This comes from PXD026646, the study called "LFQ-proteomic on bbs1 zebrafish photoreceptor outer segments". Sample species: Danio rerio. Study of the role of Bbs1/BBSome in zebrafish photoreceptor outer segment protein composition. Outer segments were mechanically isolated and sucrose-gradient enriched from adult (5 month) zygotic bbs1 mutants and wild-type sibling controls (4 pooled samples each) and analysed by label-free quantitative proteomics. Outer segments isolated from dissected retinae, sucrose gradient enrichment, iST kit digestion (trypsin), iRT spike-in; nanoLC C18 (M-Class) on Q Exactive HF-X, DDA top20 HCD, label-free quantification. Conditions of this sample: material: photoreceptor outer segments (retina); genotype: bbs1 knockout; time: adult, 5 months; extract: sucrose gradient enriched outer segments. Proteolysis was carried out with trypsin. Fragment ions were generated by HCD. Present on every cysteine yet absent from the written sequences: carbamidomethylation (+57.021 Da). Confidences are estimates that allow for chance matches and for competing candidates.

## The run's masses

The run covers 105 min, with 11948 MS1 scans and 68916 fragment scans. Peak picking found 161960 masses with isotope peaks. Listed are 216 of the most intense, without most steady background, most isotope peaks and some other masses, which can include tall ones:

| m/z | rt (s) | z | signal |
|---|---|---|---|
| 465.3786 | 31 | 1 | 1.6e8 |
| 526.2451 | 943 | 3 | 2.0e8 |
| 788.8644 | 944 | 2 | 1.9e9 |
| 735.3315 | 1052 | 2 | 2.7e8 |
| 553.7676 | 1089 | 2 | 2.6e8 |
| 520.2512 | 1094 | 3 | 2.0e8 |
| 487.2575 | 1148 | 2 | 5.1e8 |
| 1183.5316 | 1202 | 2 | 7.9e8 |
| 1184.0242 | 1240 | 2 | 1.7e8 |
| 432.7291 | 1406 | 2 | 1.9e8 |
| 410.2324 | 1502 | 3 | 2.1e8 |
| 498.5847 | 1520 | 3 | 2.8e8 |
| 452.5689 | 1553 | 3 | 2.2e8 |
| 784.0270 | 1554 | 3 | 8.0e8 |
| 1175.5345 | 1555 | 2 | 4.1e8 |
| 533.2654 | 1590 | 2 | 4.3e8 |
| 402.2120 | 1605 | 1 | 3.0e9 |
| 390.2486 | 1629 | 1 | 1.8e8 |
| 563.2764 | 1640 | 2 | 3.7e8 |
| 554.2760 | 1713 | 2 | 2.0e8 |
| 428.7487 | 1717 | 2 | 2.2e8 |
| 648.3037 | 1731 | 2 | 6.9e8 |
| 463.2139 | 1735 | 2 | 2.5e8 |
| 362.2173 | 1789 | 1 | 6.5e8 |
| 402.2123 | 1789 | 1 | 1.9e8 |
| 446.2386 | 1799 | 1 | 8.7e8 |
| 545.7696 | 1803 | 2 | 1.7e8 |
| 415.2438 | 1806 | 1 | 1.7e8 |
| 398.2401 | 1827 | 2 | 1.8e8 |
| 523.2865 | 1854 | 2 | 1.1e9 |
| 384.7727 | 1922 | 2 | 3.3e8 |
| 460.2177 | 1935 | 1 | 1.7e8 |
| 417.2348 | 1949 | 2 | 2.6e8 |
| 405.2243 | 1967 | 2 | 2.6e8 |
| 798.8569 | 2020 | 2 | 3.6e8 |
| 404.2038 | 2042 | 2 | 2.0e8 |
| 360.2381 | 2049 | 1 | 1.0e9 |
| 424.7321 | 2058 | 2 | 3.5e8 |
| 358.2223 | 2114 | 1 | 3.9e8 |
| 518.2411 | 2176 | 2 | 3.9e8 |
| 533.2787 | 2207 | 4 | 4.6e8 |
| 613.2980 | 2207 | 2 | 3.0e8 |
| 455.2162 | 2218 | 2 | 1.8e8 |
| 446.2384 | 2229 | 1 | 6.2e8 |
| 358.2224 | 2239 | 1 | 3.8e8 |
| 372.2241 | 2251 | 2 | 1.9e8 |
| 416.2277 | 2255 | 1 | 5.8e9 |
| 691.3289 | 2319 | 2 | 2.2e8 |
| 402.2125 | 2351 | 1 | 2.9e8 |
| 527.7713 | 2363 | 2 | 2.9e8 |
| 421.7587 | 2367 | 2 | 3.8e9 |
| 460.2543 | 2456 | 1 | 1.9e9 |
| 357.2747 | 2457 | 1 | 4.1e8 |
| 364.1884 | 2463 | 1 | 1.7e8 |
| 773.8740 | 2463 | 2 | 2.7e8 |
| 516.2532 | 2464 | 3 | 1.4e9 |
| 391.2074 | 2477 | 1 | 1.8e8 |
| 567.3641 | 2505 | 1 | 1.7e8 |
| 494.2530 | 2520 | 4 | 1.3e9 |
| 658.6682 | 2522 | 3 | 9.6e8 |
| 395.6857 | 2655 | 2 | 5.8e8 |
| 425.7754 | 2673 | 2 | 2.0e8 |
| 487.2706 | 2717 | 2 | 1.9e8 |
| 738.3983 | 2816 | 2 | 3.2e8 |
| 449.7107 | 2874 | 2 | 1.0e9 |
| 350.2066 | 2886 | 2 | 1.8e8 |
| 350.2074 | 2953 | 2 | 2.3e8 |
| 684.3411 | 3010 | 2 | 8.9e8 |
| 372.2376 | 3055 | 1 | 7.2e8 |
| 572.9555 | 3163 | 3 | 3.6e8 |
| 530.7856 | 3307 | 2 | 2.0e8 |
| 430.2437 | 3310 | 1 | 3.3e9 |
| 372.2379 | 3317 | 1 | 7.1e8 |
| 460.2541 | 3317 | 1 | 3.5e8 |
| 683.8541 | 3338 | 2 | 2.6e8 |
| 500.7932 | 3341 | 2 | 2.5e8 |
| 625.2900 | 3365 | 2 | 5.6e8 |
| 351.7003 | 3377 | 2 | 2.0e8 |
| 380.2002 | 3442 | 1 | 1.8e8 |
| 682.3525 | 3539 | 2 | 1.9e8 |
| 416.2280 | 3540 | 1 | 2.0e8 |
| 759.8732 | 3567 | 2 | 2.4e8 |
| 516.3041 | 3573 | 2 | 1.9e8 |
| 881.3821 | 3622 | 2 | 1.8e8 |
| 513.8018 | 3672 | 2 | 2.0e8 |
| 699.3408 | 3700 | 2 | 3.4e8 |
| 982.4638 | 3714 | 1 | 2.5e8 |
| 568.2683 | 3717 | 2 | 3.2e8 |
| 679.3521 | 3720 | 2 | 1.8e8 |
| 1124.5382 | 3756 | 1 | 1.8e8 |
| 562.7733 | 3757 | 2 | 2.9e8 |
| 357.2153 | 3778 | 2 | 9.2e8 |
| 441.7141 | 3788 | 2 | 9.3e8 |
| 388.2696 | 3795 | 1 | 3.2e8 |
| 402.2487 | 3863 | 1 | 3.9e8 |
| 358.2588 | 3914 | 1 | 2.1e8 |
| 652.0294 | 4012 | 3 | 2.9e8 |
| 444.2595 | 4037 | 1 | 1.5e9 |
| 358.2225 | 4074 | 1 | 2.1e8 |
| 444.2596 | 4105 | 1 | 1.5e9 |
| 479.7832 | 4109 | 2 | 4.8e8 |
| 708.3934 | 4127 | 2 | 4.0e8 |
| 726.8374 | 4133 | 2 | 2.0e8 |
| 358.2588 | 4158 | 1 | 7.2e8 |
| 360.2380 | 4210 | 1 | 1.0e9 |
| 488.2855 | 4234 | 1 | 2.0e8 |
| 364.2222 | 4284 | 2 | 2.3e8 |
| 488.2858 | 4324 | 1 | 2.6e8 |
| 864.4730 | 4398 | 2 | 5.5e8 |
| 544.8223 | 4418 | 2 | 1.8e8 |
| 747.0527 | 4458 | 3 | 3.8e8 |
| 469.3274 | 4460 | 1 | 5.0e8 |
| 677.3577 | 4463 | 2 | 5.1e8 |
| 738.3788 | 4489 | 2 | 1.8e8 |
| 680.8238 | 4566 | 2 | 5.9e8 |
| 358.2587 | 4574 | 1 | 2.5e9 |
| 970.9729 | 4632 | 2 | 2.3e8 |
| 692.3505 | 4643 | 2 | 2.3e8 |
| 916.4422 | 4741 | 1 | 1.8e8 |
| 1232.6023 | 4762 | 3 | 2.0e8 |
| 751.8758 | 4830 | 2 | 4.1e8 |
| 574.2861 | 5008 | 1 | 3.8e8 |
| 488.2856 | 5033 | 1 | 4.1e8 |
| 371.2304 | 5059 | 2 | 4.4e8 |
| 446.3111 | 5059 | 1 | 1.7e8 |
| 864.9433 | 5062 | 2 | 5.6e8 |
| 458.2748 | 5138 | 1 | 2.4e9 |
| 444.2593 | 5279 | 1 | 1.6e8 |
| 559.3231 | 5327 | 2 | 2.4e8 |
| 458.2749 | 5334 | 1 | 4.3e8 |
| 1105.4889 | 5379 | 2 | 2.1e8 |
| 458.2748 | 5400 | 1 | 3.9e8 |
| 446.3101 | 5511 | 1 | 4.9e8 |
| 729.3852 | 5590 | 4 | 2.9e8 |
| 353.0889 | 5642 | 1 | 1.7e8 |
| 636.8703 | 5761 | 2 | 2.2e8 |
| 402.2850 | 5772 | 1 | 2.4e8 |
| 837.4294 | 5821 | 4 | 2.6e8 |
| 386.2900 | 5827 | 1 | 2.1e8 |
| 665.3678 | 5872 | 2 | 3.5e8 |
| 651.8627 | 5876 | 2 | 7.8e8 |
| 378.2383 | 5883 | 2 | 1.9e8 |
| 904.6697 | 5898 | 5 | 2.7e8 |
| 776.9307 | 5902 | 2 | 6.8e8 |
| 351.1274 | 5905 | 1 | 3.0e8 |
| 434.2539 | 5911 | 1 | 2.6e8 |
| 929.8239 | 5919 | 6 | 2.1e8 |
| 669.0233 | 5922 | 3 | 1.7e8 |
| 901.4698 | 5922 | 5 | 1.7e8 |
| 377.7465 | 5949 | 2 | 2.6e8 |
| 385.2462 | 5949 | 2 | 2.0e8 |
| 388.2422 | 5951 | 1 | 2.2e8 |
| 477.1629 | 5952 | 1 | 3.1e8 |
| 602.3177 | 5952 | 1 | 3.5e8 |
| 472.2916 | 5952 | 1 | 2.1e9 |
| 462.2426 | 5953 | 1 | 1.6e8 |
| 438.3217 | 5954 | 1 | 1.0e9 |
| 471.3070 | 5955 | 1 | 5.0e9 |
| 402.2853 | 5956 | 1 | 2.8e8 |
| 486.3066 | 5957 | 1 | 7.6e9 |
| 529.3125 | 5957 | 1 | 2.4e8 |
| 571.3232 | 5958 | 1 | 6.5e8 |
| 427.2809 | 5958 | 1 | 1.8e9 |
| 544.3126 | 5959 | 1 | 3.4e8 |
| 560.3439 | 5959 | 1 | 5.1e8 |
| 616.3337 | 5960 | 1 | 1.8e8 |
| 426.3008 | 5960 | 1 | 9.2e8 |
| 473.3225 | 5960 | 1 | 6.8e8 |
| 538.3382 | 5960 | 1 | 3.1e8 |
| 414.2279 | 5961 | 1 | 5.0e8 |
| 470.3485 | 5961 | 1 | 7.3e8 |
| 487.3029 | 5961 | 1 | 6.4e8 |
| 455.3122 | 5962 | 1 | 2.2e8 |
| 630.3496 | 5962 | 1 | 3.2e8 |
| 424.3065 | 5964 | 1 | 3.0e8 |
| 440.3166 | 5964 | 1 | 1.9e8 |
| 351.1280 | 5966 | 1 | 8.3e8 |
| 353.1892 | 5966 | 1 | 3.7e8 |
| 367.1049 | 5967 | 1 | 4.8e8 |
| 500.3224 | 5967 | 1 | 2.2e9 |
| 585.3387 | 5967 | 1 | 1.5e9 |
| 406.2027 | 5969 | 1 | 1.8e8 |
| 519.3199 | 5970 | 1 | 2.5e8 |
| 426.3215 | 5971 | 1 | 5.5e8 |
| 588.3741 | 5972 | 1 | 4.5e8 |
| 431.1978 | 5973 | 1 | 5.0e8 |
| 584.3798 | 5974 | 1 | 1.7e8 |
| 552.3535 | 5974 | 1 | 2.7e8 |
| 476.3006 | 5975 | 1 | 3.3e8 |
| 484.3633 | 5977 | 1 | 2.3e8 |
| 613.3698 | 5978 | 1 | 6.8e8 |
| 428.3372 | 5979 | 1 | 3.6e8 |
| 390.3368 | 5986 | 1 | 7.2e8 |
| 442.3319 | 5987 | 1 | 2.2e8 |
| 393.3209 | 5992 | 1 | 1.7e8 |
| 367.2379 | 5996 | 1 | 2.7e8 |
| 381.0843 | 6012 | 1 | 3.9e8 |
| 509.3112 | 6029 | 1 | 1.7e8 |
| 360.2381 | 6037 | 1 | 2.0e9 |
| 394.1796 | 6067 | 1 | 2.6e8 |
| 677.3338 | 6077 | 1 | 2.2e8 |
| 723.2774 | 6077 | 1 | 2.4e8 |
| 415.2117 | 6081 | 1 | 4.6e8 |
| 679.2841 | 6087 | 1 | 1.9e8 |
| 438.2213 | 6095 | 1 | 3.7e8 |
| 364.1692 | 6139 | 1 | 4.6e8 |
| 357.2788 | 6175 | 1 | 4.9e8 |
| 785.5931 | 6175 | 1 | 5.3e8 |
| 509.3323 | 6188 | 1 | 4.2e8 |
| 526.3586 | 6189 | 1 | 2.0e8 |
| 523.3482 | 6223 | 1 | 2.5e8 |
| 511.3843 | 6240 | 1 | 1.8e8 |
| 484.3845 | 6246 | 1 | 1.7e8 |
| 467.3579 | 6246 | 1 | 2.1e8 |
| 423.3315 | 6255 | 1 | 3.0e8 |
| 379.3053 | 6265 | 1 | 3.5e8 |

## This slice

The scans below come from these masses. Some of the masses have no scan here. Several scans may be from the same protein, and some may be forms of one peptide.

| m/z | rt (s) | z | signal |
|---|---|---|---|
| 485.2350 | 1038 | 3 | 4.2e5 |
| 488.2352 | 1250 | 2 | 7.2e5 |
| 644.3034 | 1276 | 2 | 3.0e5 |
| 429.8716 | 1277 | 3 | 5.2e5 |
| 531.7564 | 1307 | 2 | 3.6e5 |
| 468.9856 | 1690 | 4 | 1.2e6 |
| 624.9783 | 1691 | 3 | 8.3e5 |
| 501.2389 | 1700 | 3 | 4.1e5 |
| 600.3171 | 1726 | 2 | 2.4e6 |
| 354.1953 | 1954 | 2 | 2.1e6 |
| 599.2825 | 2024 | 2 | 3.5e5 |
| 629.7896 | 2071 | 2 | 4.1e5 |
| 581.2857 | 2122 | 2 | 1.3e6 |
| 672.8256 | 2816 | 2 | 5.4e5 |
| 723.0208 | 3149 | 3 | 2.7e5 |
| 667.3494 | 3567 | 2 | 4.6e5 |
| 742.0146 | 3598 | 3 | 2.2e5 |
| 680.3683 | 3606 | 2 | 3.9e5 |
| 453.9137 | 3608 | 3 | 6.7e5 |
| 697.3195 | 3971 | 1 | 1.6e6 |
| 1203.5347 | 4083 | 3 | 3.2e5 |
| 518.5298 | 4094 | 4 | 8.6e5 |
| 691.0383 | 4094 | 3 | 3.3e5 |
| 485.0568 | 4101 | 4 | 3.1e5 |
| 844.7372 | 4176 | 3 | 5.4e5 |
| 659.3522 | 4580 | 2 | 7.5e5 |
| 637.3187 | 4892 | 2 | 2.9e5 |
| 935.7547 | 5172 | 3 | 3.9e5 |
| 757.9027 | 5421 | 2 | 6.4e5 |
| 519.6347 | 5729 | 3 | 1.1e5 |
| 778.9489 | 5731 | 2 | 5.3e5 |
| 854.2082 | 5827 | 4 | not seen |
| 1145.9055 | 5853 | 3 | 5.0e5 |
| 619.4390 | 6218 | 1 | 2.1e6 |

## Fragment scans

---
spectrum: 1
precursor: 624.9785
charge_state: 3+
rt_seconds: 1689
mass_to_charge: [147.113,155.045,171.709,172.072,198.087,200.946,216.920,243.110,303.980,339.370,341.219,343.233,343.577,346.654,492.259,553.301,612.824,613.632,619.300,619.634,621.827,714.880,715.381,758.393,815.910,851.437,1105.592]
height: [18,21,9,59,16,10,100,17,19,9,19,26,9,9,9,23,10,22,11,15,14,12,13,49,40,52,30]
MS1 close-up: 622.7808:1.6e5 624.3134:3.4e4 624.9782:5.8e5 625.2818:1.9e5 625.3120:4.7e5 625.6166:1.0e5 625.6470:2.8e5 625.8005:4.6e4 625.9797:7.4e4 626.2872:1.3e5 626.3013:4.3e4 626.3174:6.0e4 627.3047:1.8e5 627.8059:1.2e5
Sequence: GNADSSVHPQHGETLPVK (0.90)
From: Choline/ethanolamine transporter flvcr2a isoform X2 (flvcr2a, A0AC58HP60)
Peak annotations:
  147.11 y1
  155.05 b2-17
  172.07 b2
  243.11 b3
  343.23 y3
  553.30 y10^2
  612.82 y11-18^2
  619.30 p-17^3
  619.63 p-17^3 M+1
  621.83 y11^2
  714.88 y13^2
  715.38 y13^2 M+1
  758.39 y14^2
  815.91 y15^2
  851.44 y16^2
  1105.59 y10

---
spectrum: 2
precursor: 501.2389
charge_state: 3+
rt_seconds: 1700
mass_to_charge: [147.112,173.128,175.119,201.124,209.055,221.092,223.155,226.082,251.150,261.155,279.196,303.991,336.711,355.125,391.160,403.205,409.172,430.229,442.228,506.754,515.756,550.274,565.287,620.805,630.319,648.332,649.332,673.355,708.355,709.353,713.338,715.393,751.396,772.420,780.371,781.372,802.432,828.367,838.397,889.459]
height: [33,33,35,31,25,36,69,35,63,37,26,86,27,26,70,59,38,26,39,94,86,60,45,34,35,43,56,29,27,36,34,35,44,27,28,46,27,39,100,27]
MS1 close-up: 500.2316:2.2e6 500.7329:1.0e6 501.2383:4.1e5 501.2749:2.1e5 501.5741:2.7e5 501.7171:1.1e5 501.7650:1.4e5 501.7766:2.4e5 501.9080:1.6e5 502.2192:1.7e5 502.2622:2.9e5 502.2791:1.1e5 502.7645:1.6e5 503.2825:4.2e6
Sequence: ENEVEEVKDEGPK (0.99)
From: SERPINE1 mRNA-binding protein 1 isoform X1 (serbp1b, E7EYQ0)
Peak annotations:
  147.11 y1
  226.08 b2-18
  355.13 b3-18
  430.23 y4
  442.23 y8-18^2
  506.75 y9-18^2
  515.76 y9^2
  565.29 y10^2
  620.81 y11-18^2
  673.36 y6
  772.42 y7

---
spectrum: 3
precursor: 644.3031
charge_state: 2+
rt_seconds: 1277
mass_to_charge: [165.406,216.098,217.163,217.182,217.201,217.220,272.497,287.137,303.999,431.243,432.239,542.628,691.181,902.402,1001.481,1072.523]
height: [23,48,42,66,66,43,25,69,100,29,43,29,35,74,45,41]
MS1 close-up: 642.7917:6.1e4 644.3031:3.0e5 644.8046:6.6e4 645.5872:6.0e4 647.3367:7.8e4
Sequence: TNAVDCHTEIK (0.90)
From: Tetraspanin (cd81a, Q6PFU1)
Peak annotations:
  216.10 b2
  287.14 b3
  902.40 y7
  1001.48 y8
  1072.52 y9

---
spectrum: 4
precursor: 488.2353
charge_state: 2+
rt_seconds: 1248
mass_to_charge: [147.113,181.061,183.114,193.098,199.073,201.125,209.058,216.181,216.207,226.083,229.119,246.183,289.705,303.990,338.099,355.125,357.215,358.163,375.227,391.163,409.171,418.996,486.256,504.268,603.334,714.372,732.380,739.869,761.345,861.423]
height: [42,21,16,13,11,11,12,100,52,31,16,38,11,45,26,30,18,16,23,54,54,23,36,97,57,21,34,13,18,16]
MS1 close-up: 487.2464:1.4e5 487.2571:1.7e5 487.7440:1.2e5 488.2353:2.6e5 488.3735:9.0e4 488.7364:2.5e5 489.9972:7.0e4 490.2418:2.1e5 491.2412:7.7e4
Sequence: ENEVEEVK (0.99)
From: SERPINE1 mRNA-binding protein 1 isoform X1 (serbp1b, E7EYQ0)
Peak annotations:
  147.11 y1
  201.13 int. EV-28
  226.08 b2-18
  229.12 int. EV
  246.18 y2
  355.13 b3-18
  357.22 y3-18
  358.16 int. EVE
  375.23 y3
  486.26 y4-18
  504.27 y4
  603.33 y5
  714.37 y6-18
  732.38 y6

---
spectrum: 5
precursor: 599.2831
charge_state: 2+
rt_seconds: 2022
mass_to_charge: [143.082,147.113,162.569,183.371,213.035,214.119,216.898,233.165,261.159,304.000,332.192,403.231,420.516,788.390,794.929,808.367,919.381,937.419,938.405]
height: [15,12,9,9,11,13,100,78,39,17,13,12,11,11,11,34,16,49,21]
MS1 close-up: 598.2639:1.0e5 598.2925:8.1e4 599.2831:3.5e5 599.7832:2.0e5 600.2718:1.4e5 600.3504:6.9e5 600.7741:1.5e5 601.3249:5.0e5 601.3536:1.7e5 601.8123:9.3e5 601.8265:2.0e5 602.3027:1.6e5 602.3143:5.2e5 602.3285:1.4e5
Sequence: FLEGSMNSANK (0.99)
From: Ran-specific GTPase-activating protein (ranbp1, Q6NWK3)
Peak annotations:
  147.11 y1
  233.17 a2
  261.16 b2
  332.19 y3
  808.37 y8
  919.38 b9-18
  937.42 b9

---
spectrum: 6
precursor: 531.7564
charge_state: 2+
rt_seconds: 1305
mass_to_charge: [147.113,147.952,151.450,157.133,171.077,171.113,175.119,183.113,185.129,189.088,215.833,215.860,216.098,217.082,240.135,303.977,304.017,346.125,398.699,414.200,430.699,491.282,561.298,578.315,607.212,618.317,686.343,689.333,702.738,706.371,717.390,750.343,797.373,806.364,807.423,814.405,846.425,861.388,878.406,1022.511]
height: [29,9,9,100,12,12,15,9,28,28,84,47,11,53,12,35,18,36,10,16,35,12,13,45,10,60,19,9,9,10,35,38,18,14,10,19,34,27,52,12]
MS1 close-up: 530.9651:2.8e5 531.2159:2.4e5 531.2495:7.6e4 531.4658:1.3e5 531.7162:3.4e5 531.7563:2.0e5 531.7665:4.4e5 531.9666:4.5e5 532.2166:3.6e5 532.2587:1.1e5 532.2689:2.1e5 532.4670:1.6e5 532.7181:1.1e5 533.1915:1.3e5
Sequence: SEEVGTVGER (0.99)
From: SERPINE1 mRNA-binding protein 1 isoform X1 (serbp1b, E7EYQ0)
Peak annotations:
  175.12 y1
  189.09 a2
  217.08 b2
  346.13 b3
  561.30 y5
  618.32 y6
  717.39 y7
  846.43 y8

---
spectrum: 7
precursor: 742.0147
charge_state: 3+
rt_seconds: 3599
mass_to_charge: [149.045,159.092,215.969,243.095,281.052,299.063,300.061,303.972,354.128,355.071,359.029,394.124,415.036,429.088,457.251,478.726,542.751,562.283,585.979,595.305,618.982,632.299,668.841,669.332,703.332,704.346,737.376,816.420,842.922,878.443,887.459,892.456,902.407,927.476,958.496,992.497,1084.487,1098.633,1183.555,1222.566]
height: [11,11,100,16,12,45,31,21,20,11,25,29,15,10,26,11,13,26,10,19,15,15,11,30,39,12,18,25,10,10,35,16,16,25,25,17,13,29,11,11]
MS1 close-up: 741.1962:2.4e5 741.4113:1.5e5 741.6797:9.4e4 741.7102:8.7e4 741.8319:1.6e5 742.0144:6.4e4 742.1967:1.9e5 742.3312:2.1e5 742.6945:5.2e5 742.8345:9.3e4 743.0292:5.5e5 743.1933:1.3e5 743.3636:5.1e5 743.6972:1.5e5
Sequence: QLLHMNTESGQWEPDPQGR as its M+1 isotope (0.60)
From: Amyloid beta (A4) precursor-like protein 1 (aplp1, A0A0R4IXG2), if the peptide is right
Peak annotations:
  159.09 immonium W
  457.25 y4
  669.33 y6
  737.38 b6
  1222.57 b11-17

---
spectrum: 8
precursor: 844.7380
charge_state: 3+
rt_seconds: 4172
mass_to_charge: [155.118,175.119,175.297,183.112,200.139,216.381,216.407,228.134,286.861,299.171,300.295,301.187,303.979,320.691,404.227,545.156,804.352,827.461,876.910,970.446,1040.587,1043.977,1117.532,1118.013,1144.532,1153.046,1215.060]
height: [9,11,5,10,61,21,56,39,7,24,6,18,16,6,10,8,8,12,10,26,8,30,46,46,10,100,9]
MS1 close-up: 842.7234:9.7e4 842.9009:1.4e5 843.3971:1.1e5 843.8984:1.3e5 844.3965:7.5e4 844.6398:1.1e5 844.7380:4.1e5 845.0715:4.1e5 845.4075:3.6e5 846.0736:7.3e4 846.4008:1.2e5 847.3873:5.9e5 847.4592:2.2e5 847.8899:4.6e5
Sequence: no reliable match

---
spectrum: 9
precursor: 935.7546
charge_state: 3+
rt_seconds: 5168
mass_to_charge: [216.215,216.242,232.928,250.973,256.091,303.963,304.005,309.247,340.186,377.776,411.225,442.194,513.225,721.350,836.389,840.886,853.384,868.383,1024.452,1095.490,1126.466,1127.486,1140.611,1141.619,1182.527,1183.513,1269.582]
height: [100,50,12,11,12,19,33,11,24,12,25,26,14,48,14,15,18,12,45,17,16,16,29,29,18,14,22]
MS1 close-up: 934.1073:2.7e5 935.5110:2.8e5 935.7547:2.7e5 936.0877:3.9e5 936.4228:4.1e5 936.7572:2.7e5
Sequence: DSAPAASDPWGAPLEASSATSDPFGDASK (0.90)
From: Uncharacterized protein isoform X1 (epn1b, A0AC58HZ89)
Peak annotations:
  256.09 b3-18
  340.19 int. PLE
  411.23 int. APLE
  442.19 b5
  513.23 b6
  721.35 y7
  836.39 y8
  1024.45 y10
  1095.49 y11
  1126.47 b12
  1182.53 y12
  1269.58 y13

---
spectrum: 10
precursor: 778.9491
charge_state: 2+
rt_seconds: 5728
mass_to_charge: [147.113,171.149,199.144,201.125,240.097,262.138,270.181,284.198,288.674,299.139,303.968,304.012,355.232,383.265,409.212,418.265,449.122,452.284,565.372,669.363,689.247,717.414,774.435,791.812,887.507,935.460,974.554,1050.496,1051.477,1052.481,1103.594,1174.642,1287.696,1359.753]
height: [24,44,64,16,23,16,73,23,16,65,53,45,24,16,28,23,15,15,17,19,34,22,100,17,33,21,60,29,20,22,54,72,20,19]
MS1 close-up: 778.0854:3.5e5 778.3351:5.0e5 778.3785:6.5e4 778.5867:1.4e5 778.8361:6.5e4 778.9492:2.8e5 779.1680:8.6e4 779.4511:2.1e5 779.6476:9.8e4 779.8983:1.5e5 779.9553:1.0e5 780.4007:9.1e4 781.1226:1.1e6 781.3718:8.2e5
Sequence: VVALAESLGGIESLAK (0.99)
From: Cystathionine gamma-lyase (cthl, Q68EI1)
Peak annotations:
  147.11 y1
  171.15 a2
  199.14 b2
  201.13 y2-17
  270.18 b3
  284.20 int. VAL
  355.23 int. VALA
  383.27 b4
  418.27 y4
  717.41 y7
  774.44 y8
  974.55 y10
  1103.59 y11
  1174.64 y12

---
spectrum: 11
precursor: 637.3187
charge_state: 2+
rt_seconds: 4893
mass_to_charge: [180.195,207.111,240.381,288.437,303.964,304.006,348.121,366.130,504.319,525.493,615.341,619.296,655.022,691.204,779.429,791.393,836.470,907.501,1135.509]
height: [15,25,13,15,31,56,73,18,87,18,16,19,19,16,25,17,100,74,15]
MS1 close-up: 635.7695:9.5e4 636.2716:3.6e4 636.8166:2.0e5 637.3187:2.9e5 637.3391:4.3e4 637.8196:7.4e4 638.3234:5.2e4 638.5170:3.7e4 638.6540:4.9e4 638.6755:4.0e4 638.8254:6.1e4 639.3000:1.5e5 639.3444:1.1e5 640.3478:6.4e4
Sequence: DSYAGFQPLFK as its M+1 isotope (0.90)
From: Cystathionine gamma-lyase (cthl, Q68EI1)
Peak annotations:
  348.12 b3-18
  366.13 b3
  504.32 y4
  615.34 y5-17
  836.47 y7
  907.50 y8

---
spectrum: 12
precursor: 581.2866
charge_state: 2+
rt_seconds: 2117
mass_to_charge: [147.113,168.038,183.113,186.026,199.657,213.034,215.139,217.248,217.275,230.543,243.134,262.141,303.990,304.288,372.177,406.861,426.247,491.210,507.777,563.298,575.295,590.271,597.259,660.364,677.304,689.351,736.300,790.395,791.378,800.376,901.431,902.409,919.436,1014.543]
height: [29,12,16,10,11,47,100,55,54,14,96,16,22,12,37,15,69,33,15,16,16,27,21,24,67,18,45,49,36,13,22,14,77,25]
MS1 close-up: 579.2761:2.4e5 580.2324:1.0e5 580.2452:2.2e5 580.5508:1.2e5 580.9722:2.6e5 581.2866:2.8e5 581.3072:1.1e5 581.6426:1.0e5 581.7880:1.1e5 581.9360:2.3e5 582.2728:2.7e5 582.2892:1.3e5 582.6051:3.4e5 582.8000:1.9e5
Sequence: LEELSVNDDK (0.99)
From: Ran-specific GTPase-activating protein (ranbp1, Q6NWK3)
Peak annotations:
  147.11 y1
  215.14 a2
  243.13 b2
  262.14 y2
  372.18 b3
  491.21 y4
  590.27 y5
  677.30 y6
  790.40 y7
  901.43 y8-18
  902.41 y8-17
  919.44 y8

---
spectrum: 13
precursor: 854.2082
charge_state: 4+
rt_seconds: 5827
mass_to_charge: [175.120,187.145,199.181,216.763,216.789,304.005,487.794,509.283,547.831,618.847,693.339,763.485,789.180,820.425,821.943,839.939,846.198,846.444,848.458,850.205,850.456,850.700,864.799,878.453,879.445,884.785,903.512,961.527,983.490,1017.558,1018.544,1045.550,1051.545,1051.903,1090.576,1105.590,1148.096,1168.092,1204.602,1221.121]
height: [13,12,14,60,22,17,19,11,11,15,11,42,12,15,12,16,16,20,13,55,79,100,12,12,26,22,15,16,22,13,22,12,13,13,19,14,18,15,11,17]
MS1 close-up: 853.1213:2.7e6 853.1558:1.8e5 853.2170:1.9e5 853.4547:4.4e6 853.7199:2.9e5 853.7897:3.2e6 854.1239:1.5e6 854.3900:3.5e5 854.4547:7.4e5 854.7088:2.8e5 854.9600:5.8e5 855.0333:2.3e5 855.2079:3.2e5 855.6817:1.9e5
Sequence: no peptide assigned

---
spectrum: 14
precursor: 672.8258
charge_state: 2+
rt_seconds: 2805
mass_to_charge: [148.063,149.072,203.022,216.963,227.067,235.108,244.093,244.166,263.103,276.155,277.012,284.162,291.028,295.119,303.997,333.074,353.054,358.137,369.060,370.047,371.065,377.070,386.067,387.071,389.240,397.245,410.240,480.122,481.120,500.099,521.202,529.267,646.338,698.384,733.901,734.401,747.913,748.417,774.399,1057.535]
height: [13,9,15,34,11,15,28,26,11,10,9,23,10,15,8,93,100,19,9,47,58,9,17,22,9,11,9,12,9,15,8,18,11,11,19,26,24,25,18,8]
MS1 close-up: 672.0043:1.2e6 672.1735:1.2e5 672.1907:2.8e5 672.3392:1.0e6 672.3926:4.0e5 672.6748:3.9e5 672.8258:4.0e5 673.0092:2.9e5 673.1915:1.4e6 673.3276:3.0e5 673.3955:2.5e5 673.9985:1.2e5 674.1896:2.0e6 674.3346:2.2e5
Sequence: TADPWGAPSESVK (0.90)
From: Uncharacterized protein isoform X1 (epn1b, A0AC58HZ89)
Peak annotations:
  529.27 y10^2
  646.34 y6
  774.40 y8
  1057.54 y10

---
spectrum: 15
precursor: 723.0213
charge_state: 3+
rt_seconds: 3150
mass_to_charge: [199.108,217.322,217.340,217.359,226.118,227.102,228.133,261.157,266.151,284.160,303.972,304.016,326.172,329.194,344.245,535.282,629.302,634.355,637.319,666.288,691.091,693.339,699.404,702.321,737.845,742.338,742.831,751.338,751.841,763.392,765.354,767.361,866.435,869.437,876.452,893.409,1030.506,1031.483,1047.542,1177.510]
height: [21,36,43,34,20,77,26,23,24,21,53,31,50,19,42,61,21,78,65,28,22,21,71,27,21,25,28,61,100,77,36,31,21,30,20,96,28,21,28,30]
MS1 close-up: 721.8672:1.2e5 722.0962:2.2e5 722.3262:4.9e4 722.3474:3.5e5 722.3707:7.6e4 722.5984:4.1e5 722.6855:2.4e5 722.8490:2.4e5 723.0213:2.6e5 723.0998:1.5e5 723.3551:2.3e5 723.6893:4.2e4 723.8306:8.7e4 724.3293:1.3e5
Sequence: ADNHIDVQPEGNLEVSSVSR as its M+1 isotope (0.90)
From: Choline/ethanolamine transporter flvcr2a isoform X2 (flvcr2a, A0AC58HP60)
Peak annotations:
  535.28 y5
  634.36 y6
  637.32 y12^2
  666.29 b6
  693.34 b13-18^2
  702.32 b13^2
  763.39 y7
  765.35 b7
  893.41 b8
  1030.51 y10-17
  1047.54 y10

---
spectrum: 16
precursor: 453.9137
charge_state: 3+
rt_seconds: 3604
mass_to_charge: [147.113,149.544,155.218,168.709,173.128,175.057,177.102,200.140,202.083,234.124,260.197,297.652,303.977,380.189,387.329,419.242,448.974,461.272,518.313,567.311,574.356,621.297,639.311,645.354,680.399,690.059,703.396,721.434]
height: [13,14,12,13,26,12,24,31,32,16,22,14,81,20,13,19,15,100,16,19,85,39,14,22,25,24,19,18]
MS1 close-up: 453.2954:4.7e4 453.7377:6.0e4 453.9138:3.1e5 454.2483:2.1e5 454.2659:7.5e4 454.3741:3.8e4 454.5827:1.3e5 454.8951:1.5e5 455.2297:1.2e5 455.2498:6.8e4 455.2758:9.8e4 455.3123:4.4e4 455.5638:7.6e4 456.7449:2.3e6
Sequence: LEHASTFLSNLK (0.99)
From: Cystathionine gamma-lyase (cthl, Q68EI1)
Peak annotations:
  147.11 y1
  202.08 int. SN
  260.20 y2
  380.19 b3
  461.27 y4
  574.36 y5
  621.30 b6-18
  639.31 b6
  721.43 y6

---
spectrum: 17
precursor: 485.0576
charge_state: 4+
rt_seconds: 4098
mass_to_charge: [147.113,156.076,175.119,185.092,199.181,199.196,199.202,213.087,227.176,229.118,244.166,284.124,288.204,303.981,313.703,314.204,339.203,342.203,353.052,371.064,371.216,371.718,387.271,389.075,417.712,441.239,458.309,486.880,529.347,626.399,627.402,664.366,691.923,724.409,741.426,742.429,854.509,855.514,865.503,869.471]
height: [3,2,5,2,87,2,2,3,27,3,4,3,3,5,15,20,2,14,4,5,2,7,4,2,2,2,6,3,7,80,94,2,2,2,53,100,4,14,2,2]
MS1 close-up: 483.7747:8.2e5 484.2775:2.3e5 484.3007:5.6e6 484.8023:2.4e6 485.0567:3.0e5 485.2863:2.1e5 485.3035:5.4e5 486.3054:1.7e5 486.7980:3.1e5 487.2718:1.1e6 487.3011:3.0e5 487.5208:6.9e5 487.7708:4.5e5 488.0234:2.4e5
Sequence: not identified

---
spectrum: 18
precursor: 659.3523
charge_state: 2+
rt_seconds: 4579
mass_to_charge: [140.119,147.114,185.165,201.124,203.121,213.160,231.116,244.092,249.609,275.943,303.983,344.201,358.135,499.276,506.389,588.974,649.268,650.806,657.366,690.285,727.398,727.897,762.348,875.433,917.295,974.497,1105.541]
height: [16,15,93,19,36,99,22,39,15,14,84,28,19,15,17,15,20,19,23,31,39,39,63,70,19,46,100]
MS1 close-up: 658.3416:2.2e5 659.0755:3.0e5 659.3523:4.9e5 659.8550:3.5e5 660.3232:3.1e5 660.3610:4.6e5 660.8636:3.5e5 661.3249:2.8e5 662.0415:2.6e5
Sequence: IVMVLIEDEEK (0.99)
From: Uncharacterized protein isoform X1 (epn1b, A0AC58HZ89)
Peak annotations:
  147.11 y1
  185.17 a2
  203.12 int. VM-28
  213.16 b2
  231.12 int. VM
  344.20 b3
  649.27 y5
  762.35 y6
  875.43 y7
  974.50 y8
  1105.54 y9

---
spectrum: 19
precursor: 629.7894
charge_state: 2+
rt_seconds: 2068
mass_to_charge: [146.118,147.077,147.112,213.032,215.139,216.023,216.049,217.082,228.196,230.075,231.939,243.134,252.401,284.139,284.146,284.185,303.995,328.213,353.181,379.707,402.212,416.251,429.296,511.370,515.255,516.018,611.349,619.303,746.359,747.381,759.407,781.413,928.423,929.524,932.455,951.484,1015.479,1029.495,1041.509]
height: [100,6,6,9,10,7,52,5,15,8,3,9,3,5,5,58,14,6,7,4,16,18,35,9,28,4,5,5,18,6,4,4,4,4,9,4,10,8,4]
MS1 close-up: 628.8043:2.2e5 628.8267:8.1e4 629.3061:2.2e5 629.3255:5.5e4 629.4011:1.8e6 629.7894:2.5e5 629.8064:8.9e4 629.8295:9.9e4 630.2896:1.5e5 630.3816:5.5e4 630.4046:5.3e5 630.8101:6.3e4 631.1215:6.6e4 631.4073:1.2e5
Sequence: NDPWGASAESPK (0.90)
From: Uncharacterized protein isoform X1 (epn1b, A0AC58HZ89)
Peak annotations:
  147.11 y1
  230.08 b2
  515.26 y10^2
  746.36 y8
  932.46 y9
  1029.50 y10

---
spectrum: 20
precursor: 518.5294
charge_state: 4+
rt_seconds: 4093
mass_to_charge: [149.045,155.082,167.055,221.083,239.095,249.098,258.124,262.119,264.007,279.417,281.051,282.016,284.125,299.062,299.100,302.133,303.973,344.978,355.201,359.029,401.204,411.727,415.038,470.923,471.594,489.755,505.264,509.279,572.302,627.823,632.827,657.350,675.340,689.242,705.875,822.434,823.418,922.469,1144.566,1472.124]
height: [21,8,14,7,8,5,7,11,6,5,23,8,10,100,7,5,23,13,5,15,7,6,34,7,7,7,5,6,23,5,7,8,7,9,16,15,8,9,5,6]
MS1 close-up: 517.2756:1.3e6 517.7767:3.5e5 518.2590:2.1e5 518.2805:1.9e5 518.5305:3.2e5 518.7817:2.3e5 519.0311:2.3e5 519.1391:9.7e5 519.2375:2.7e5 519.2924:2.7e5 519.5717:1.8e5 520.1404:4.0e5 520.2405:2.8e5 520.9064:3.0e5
Sequence: VDSVIFPGLPSHPQHELAK (0.90)
From: Cystathionine gamma-lyase (cthl, Q68EI1)
Peak annotations:
  284.13 b3-18
  302.13 b3
  401.20 b4
  411.73 y7^2
  470.92 y13^3
  572.30 y10^2
  657.35 y12^2
  705.88 y13^2
  822.43 y7

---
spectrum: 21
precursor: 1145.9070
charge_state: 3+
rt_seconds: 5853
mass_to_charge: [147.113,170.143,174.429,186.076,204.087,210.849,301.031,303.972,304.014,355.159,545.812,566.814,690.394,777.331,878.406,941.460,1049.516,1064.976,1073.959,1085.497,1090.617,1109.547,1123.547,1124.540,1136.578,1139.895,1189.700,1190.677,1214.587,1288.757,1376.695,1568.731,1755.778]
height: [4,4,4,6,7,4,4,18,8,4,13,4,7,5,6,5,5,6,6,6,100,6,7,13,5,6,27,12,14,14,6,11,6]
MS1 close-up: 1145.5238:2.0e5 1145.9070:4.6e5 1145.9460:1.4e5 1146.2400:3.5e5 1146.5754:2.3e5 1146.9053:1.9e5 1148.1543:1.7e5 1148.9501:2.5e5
Sequence: SFATNAIHVGSEPEQWSSM[Oxidation]AVVPPISLSTTFK as its M+1 isotope (0.60)
From: Cystathionine gamma-lyase (cthl, Q68EI1), if the peptide is right
Peak annotations:
  147.11 y1
  355.16 int. PEQ
  545.81 y10^2
  1064.98 b20-18^2
  1073.96 b20^2
  1090.62 y10
  1139.90 p-17^3
  1189.70 y11
  1214.59 b12
  1288.76 y12
  1568.73 b15

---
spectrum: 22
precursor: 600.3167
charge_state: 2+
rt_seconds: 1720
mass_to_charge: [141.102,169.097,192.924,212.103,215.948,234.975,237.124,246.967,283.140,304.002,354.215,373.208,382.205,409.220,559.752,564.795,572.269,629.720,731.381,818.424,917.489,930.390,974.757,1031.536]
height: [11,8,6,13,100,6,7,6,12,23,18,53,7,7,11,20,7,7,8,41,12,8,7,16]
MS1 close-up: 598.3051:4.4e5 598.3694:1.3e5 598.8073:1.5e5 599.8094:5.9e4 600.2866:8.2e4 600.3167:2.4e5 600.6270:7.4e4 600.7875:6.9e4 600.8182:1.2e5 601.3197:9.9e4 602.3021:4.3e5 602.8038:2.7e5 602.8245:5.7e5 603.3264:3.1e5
Sequence: APNVSSATVPEK (0.99)
From: Uncharacterized protein isoform X1 (epn1b, A0AC58HZ89)
Peak annotations:
  141.10 a2
  169.10 b2
  212.10 int. PN
  283.14 b3
  354.22 a4
  373.21 y3
  382.21 b4
  564.80 y11^2
  818.42 y8
  917.49 y9
  1031.54 y10

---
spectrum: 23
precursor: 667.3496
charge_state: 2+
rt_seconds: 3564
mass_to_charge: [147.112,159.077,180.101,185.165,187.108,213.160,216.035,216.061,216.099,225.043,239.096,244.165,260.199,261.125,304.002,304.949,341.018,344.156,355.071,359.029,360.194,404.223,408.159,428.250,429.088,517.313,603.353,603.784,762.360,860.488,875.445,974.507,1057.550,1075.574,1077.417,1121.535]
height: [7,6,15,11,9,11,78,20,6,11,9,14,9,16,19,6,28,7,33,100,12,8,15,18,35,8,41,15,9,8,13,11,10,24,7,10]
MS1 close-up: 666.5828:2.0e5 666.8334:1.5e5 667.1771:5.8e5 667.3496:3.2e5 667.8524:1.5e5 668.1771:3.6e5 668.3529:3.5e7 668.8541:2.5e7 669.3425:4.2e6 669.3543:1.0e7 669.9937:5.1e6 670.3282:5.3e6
Relative to scan 18, this peptide measures about 15.99 Da heavier. Recurring here: scan 18's b2, y1, y6, y7 and y8. Moved by the same mass: scan 18's b3 to 360.19, y9 to 1121.54.
Sequence: IVM[Oxidation]VLIEDEEK (0.90)
From: Uncharacterized protein isoform X1 (epn1b, A0AC58HZ89)
Peak annotations:
  147.11 y1
  185.17 a2
  213.16 b2
  360.19 b3
  762.36 y6
  875.45 y7
  974.51 y8
  1057.55 y9-64
  1121.54 y9

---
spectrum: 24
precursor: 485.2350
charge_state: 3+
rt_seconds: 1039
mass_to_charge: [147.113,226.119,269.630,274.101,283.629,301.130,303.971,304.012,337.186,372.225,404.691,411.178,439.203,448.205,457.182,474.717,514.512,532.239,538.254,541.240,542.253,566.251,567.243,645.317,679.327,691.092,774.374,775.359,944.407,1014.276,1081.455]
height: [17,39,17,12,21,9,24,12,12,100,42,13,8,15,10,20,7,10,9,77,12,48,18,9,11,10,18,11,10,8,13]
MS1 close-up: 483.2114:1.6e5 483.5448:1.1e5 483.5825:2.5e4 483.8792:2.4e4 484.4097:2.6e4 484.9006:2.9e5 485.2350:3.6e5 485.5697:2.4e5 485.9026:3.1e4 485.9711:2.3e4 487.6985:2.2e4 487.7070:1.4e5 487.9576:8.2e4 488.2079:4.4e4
Sequence: HYQHIESADPQK as its M+1 isotope (0.99)
From: Amyloid beta (A4) precursor-like protein 1 (aplp1, A0A0R4IXG2)
Peak annotations:
  147.11 y1
  226.12 int. PQ
  274.10 int. SAD
  283.63 b4^2
  301.13 b2
  372.23 y3
  404.69 b6^2
  411.18 b3-18
  439.20 b7-18^2
  448.21 b7^2
  474.72 b8-18^2
  532.24 b9-18^2
  538.25 a4
  541.24 b9^2
  566.25 b4
  645.32 y6
  679.33 b5
  774.37 y7
  1081.46 b9

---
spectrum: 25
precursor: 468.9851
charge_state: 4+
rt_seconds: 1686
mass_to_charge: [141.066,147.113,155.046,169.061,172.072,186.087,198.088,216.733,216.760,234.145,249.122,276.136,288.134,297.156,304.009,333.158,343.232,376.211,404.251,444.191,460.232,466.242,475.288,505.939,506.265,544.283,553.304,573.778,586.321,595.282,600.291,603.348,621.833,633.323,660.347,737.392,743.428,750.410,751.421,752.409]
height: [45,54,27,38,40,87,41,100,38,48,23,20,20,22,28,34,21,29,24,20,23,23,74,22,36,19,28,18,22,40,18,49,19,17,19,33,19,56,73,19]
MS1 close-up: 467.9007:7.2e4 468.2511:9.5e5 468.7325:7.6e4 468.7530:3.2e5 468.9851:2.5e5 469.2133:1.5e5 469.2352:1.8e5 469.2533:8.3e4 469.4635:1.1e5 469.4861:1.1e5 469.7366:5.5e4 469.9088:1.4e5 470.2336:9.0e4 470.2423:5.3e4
Same neutral mass as scan 1, in a different charge state and at about the same time. Shared peaks include scan 1's b2, y1, y3, y10^2 and y11^2.
Sequence: GNADSSVHPQHGETLPVK (0.90)
From: Choline/ethanolamine transporter flvcr2a isoform X2 (flvcr2a, A0AC58HP60)
Peak annotations:
  147.11 y1
  155.05 b2-17
  172.07 b2
  343.23 y3
  505.94 y14^3
  544.28 y15^3
  553.30 y10^2
  621.83 y11^2
  743.43 y7

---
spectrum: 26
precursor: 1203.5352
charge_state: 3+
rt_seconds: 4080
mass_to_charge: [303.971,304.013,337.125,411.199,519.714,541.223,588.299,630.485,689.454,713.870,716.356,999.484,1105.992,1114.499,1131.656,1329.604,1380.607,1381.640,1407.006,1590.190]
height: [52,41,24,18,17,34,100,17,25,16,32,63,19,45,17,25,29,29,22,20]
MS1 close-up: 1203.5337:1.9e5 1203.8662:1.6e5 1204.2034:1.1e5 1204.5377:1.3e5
Sequence: GATAQPPSGSDPWGAPSEPSNESATNDPWGAPSGEAK as its M+1 isotope (0.60)
From: Uncharacterized protein isoform X1 (epn1b, A0AC58HZ89), if the peptide is right
Peak annotations:
  411.20 b5-18
  541.22 int. PPSGSD
  588.30 y6
  716.36 y8
  999.48 y10
  1114.50 y11
  1329.60 y13
  1380.61 b15
  1590.19 y32^2

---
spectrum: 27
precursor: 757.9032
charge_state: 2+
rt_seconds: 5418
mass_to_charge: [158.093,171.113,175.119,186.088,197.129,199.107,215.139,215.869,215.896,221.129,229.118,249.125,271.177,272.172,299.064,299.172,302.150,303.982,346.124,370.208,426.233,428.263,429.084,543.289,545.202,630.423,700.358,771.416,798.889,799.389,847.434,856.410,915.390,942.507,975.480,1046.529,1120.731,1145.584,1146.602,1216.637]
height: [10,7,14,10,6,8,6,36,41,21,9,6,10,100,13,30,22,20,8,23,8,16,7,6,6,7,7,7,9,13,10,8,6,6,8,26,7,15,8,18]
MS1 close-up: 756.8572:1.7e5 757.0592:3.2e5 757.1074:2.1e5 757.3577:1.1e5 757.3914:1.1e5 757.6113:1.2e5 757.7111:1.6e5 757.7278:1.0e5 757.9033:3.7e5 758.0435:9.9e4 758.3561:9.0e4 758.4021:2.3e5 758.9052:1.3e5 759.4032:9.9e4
Sequence: NALAVAQFLEADPR (0.99)
From: Cystathionine gamma-lyase (cthl, Q68EI1)
Peak annotations:
  158.09 a2
  171.11 int. AV
  175.12 y1
  186.09 b2
  271.18 a3
  272.17 y2
  299.17 b3
  370.21 b4
  700.36 y6
  847.43 y7
  975.48 y8
  1046.53 y9
  1145.58 y10
  1216.64 y11

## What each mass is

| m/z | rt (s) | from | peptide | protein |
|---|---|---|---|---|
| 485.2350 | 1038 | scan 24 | HYQHIESADPQK as its M+1 isotope | aplp1 |
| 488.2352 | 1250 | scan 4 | ENEVEEVK | serbp1b |
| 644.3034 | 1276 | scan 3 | TNAVDCHTEIK | cd81a |
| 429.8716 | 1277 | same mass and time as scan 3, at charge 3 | TNAVDCHTEIK | cd81a |
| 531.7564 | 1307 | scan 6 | SEEVGTVGER | serbp1b |
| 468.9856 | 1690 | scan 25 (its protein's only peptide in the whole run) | GNADSSVHPQHGETLPVK | flvcr2a (rests on one peptide) |
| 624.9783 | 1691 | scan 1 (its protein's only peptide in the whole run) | GNADSSVHPQHGETLPVK | flvcr2a (rests on one peptide) |
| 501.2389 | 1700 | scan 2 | ENEVEEVKDEGPK | serbp1b |
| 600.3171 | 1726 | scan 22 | APNVSSATVPEK | epn1b |
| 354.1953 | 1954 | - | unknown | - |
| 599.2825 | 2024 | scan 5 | FLEGSMNSANK | ranbp1 |
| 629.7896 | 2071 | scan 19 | NDPWGASAESPK | epn1b |
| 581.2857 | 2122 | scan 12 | LEELSVNDDK | ranbp1 |
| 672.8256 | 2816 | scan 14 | TADPWGAPSESVK | epn1b |
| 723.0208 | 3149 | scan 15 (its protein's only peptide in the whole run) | ADNHIDVQPEGNLEVSSVSR as its M+1 isotope | flvcr2a (rests on one peptide) |
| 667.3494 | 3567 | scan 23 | IVM[Oxidation]VLIEDEEK | epn1b |
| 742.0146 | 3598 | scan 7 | QLLHMNTESGQWEPDPQGR as its M+1 isotope (uncertain) | aplp1, if the peptide is right |
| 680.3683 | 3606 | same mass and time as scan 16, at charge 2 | LEHASTFLSNLK | cthl |
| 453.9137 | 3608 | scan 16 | LEHASTFLSNLK | cthl |
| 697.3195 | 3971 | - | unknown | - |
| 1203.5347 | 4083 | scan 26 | GATAQPPSGSDPWGAPSEPSNESATNDPWGAPSGEAK as its M+1 isotope (uncertain) | epn1b, if the peptide is right |
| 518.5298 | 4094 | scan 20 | VDSVIFPGLPSHPQHELAK | cthl |
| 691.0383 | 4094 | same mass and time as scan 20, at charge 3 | VDSVIFPGLPSHPQHELAK | cthl |
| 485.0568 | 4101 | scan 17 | unknown | - |
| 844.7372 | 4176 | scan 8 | unknown | - |
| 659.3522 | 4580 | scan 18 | IVMVLIEDEEK | epn1b |
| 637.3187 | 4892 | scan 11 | DSYAGFQPLFK as its M+1 isotope | cthl |
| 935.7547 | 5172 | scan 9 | DSAPAASDPWGAPLEASSATSDPFGDASK | epn1b |
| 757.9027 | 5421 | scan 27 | NALAVAQFLEADPR | cthl |
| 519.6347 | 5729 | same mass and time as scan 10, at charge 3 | VVALAESLGGIESLAK | cthl |
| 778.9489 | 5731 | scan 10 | VVALAESLGGIESLAK | cthl |
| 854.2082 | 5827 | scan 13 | unknown | - |
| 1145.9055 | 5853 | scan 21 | SFATNAIHVGSEPEQWSSM[Oxidation]AVVPPISLSTTFK as its M+1 isotope (uncertain) | cthl, if the peptide is right |
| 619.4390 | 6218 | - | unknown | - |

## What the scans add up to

- Scans 1, 15 and 25: 2 peptides of Choline/ethanolamine transporter flvcr2a isoform X2 (flvcr2a, A0AC58HP60). These scans cover residues 5-24 and 412-429 of its 433 residues.
- Scans 2, 4 and 6: 3 peptides of SERPINE1 mRNA-binding protein 1 isoform X1 (serbp1b, E7EYQ0). These scans cover residues 244-256 and 300-309 of its 410 residues.
- Scans 5 and 12: 2 peptides of Ran-specific GTPase-activating protein (ranbp1, Q6NWK3). These scans cover residues 165-175 and 180-189 of its 211 residues.
- Scans 9, 14, 18, 19, 22 and 23: 5 peptides of Uncharacterized protein isoform X1 (epn1b, A0AC58HZ89). These scans cover residues 128-138, 156-167, 341-352 and 358-399 of its 639 residues. Scan 26 may belong here too.
- Scans 10, 11, 16, 20 and 27: 5 peptides of Cystathionine gamma-lyase (cthl, Q68EI1). These scans cover residues 4-14, 271-303 and 321-348 of its 400 residues. Scan 21 may belong here too.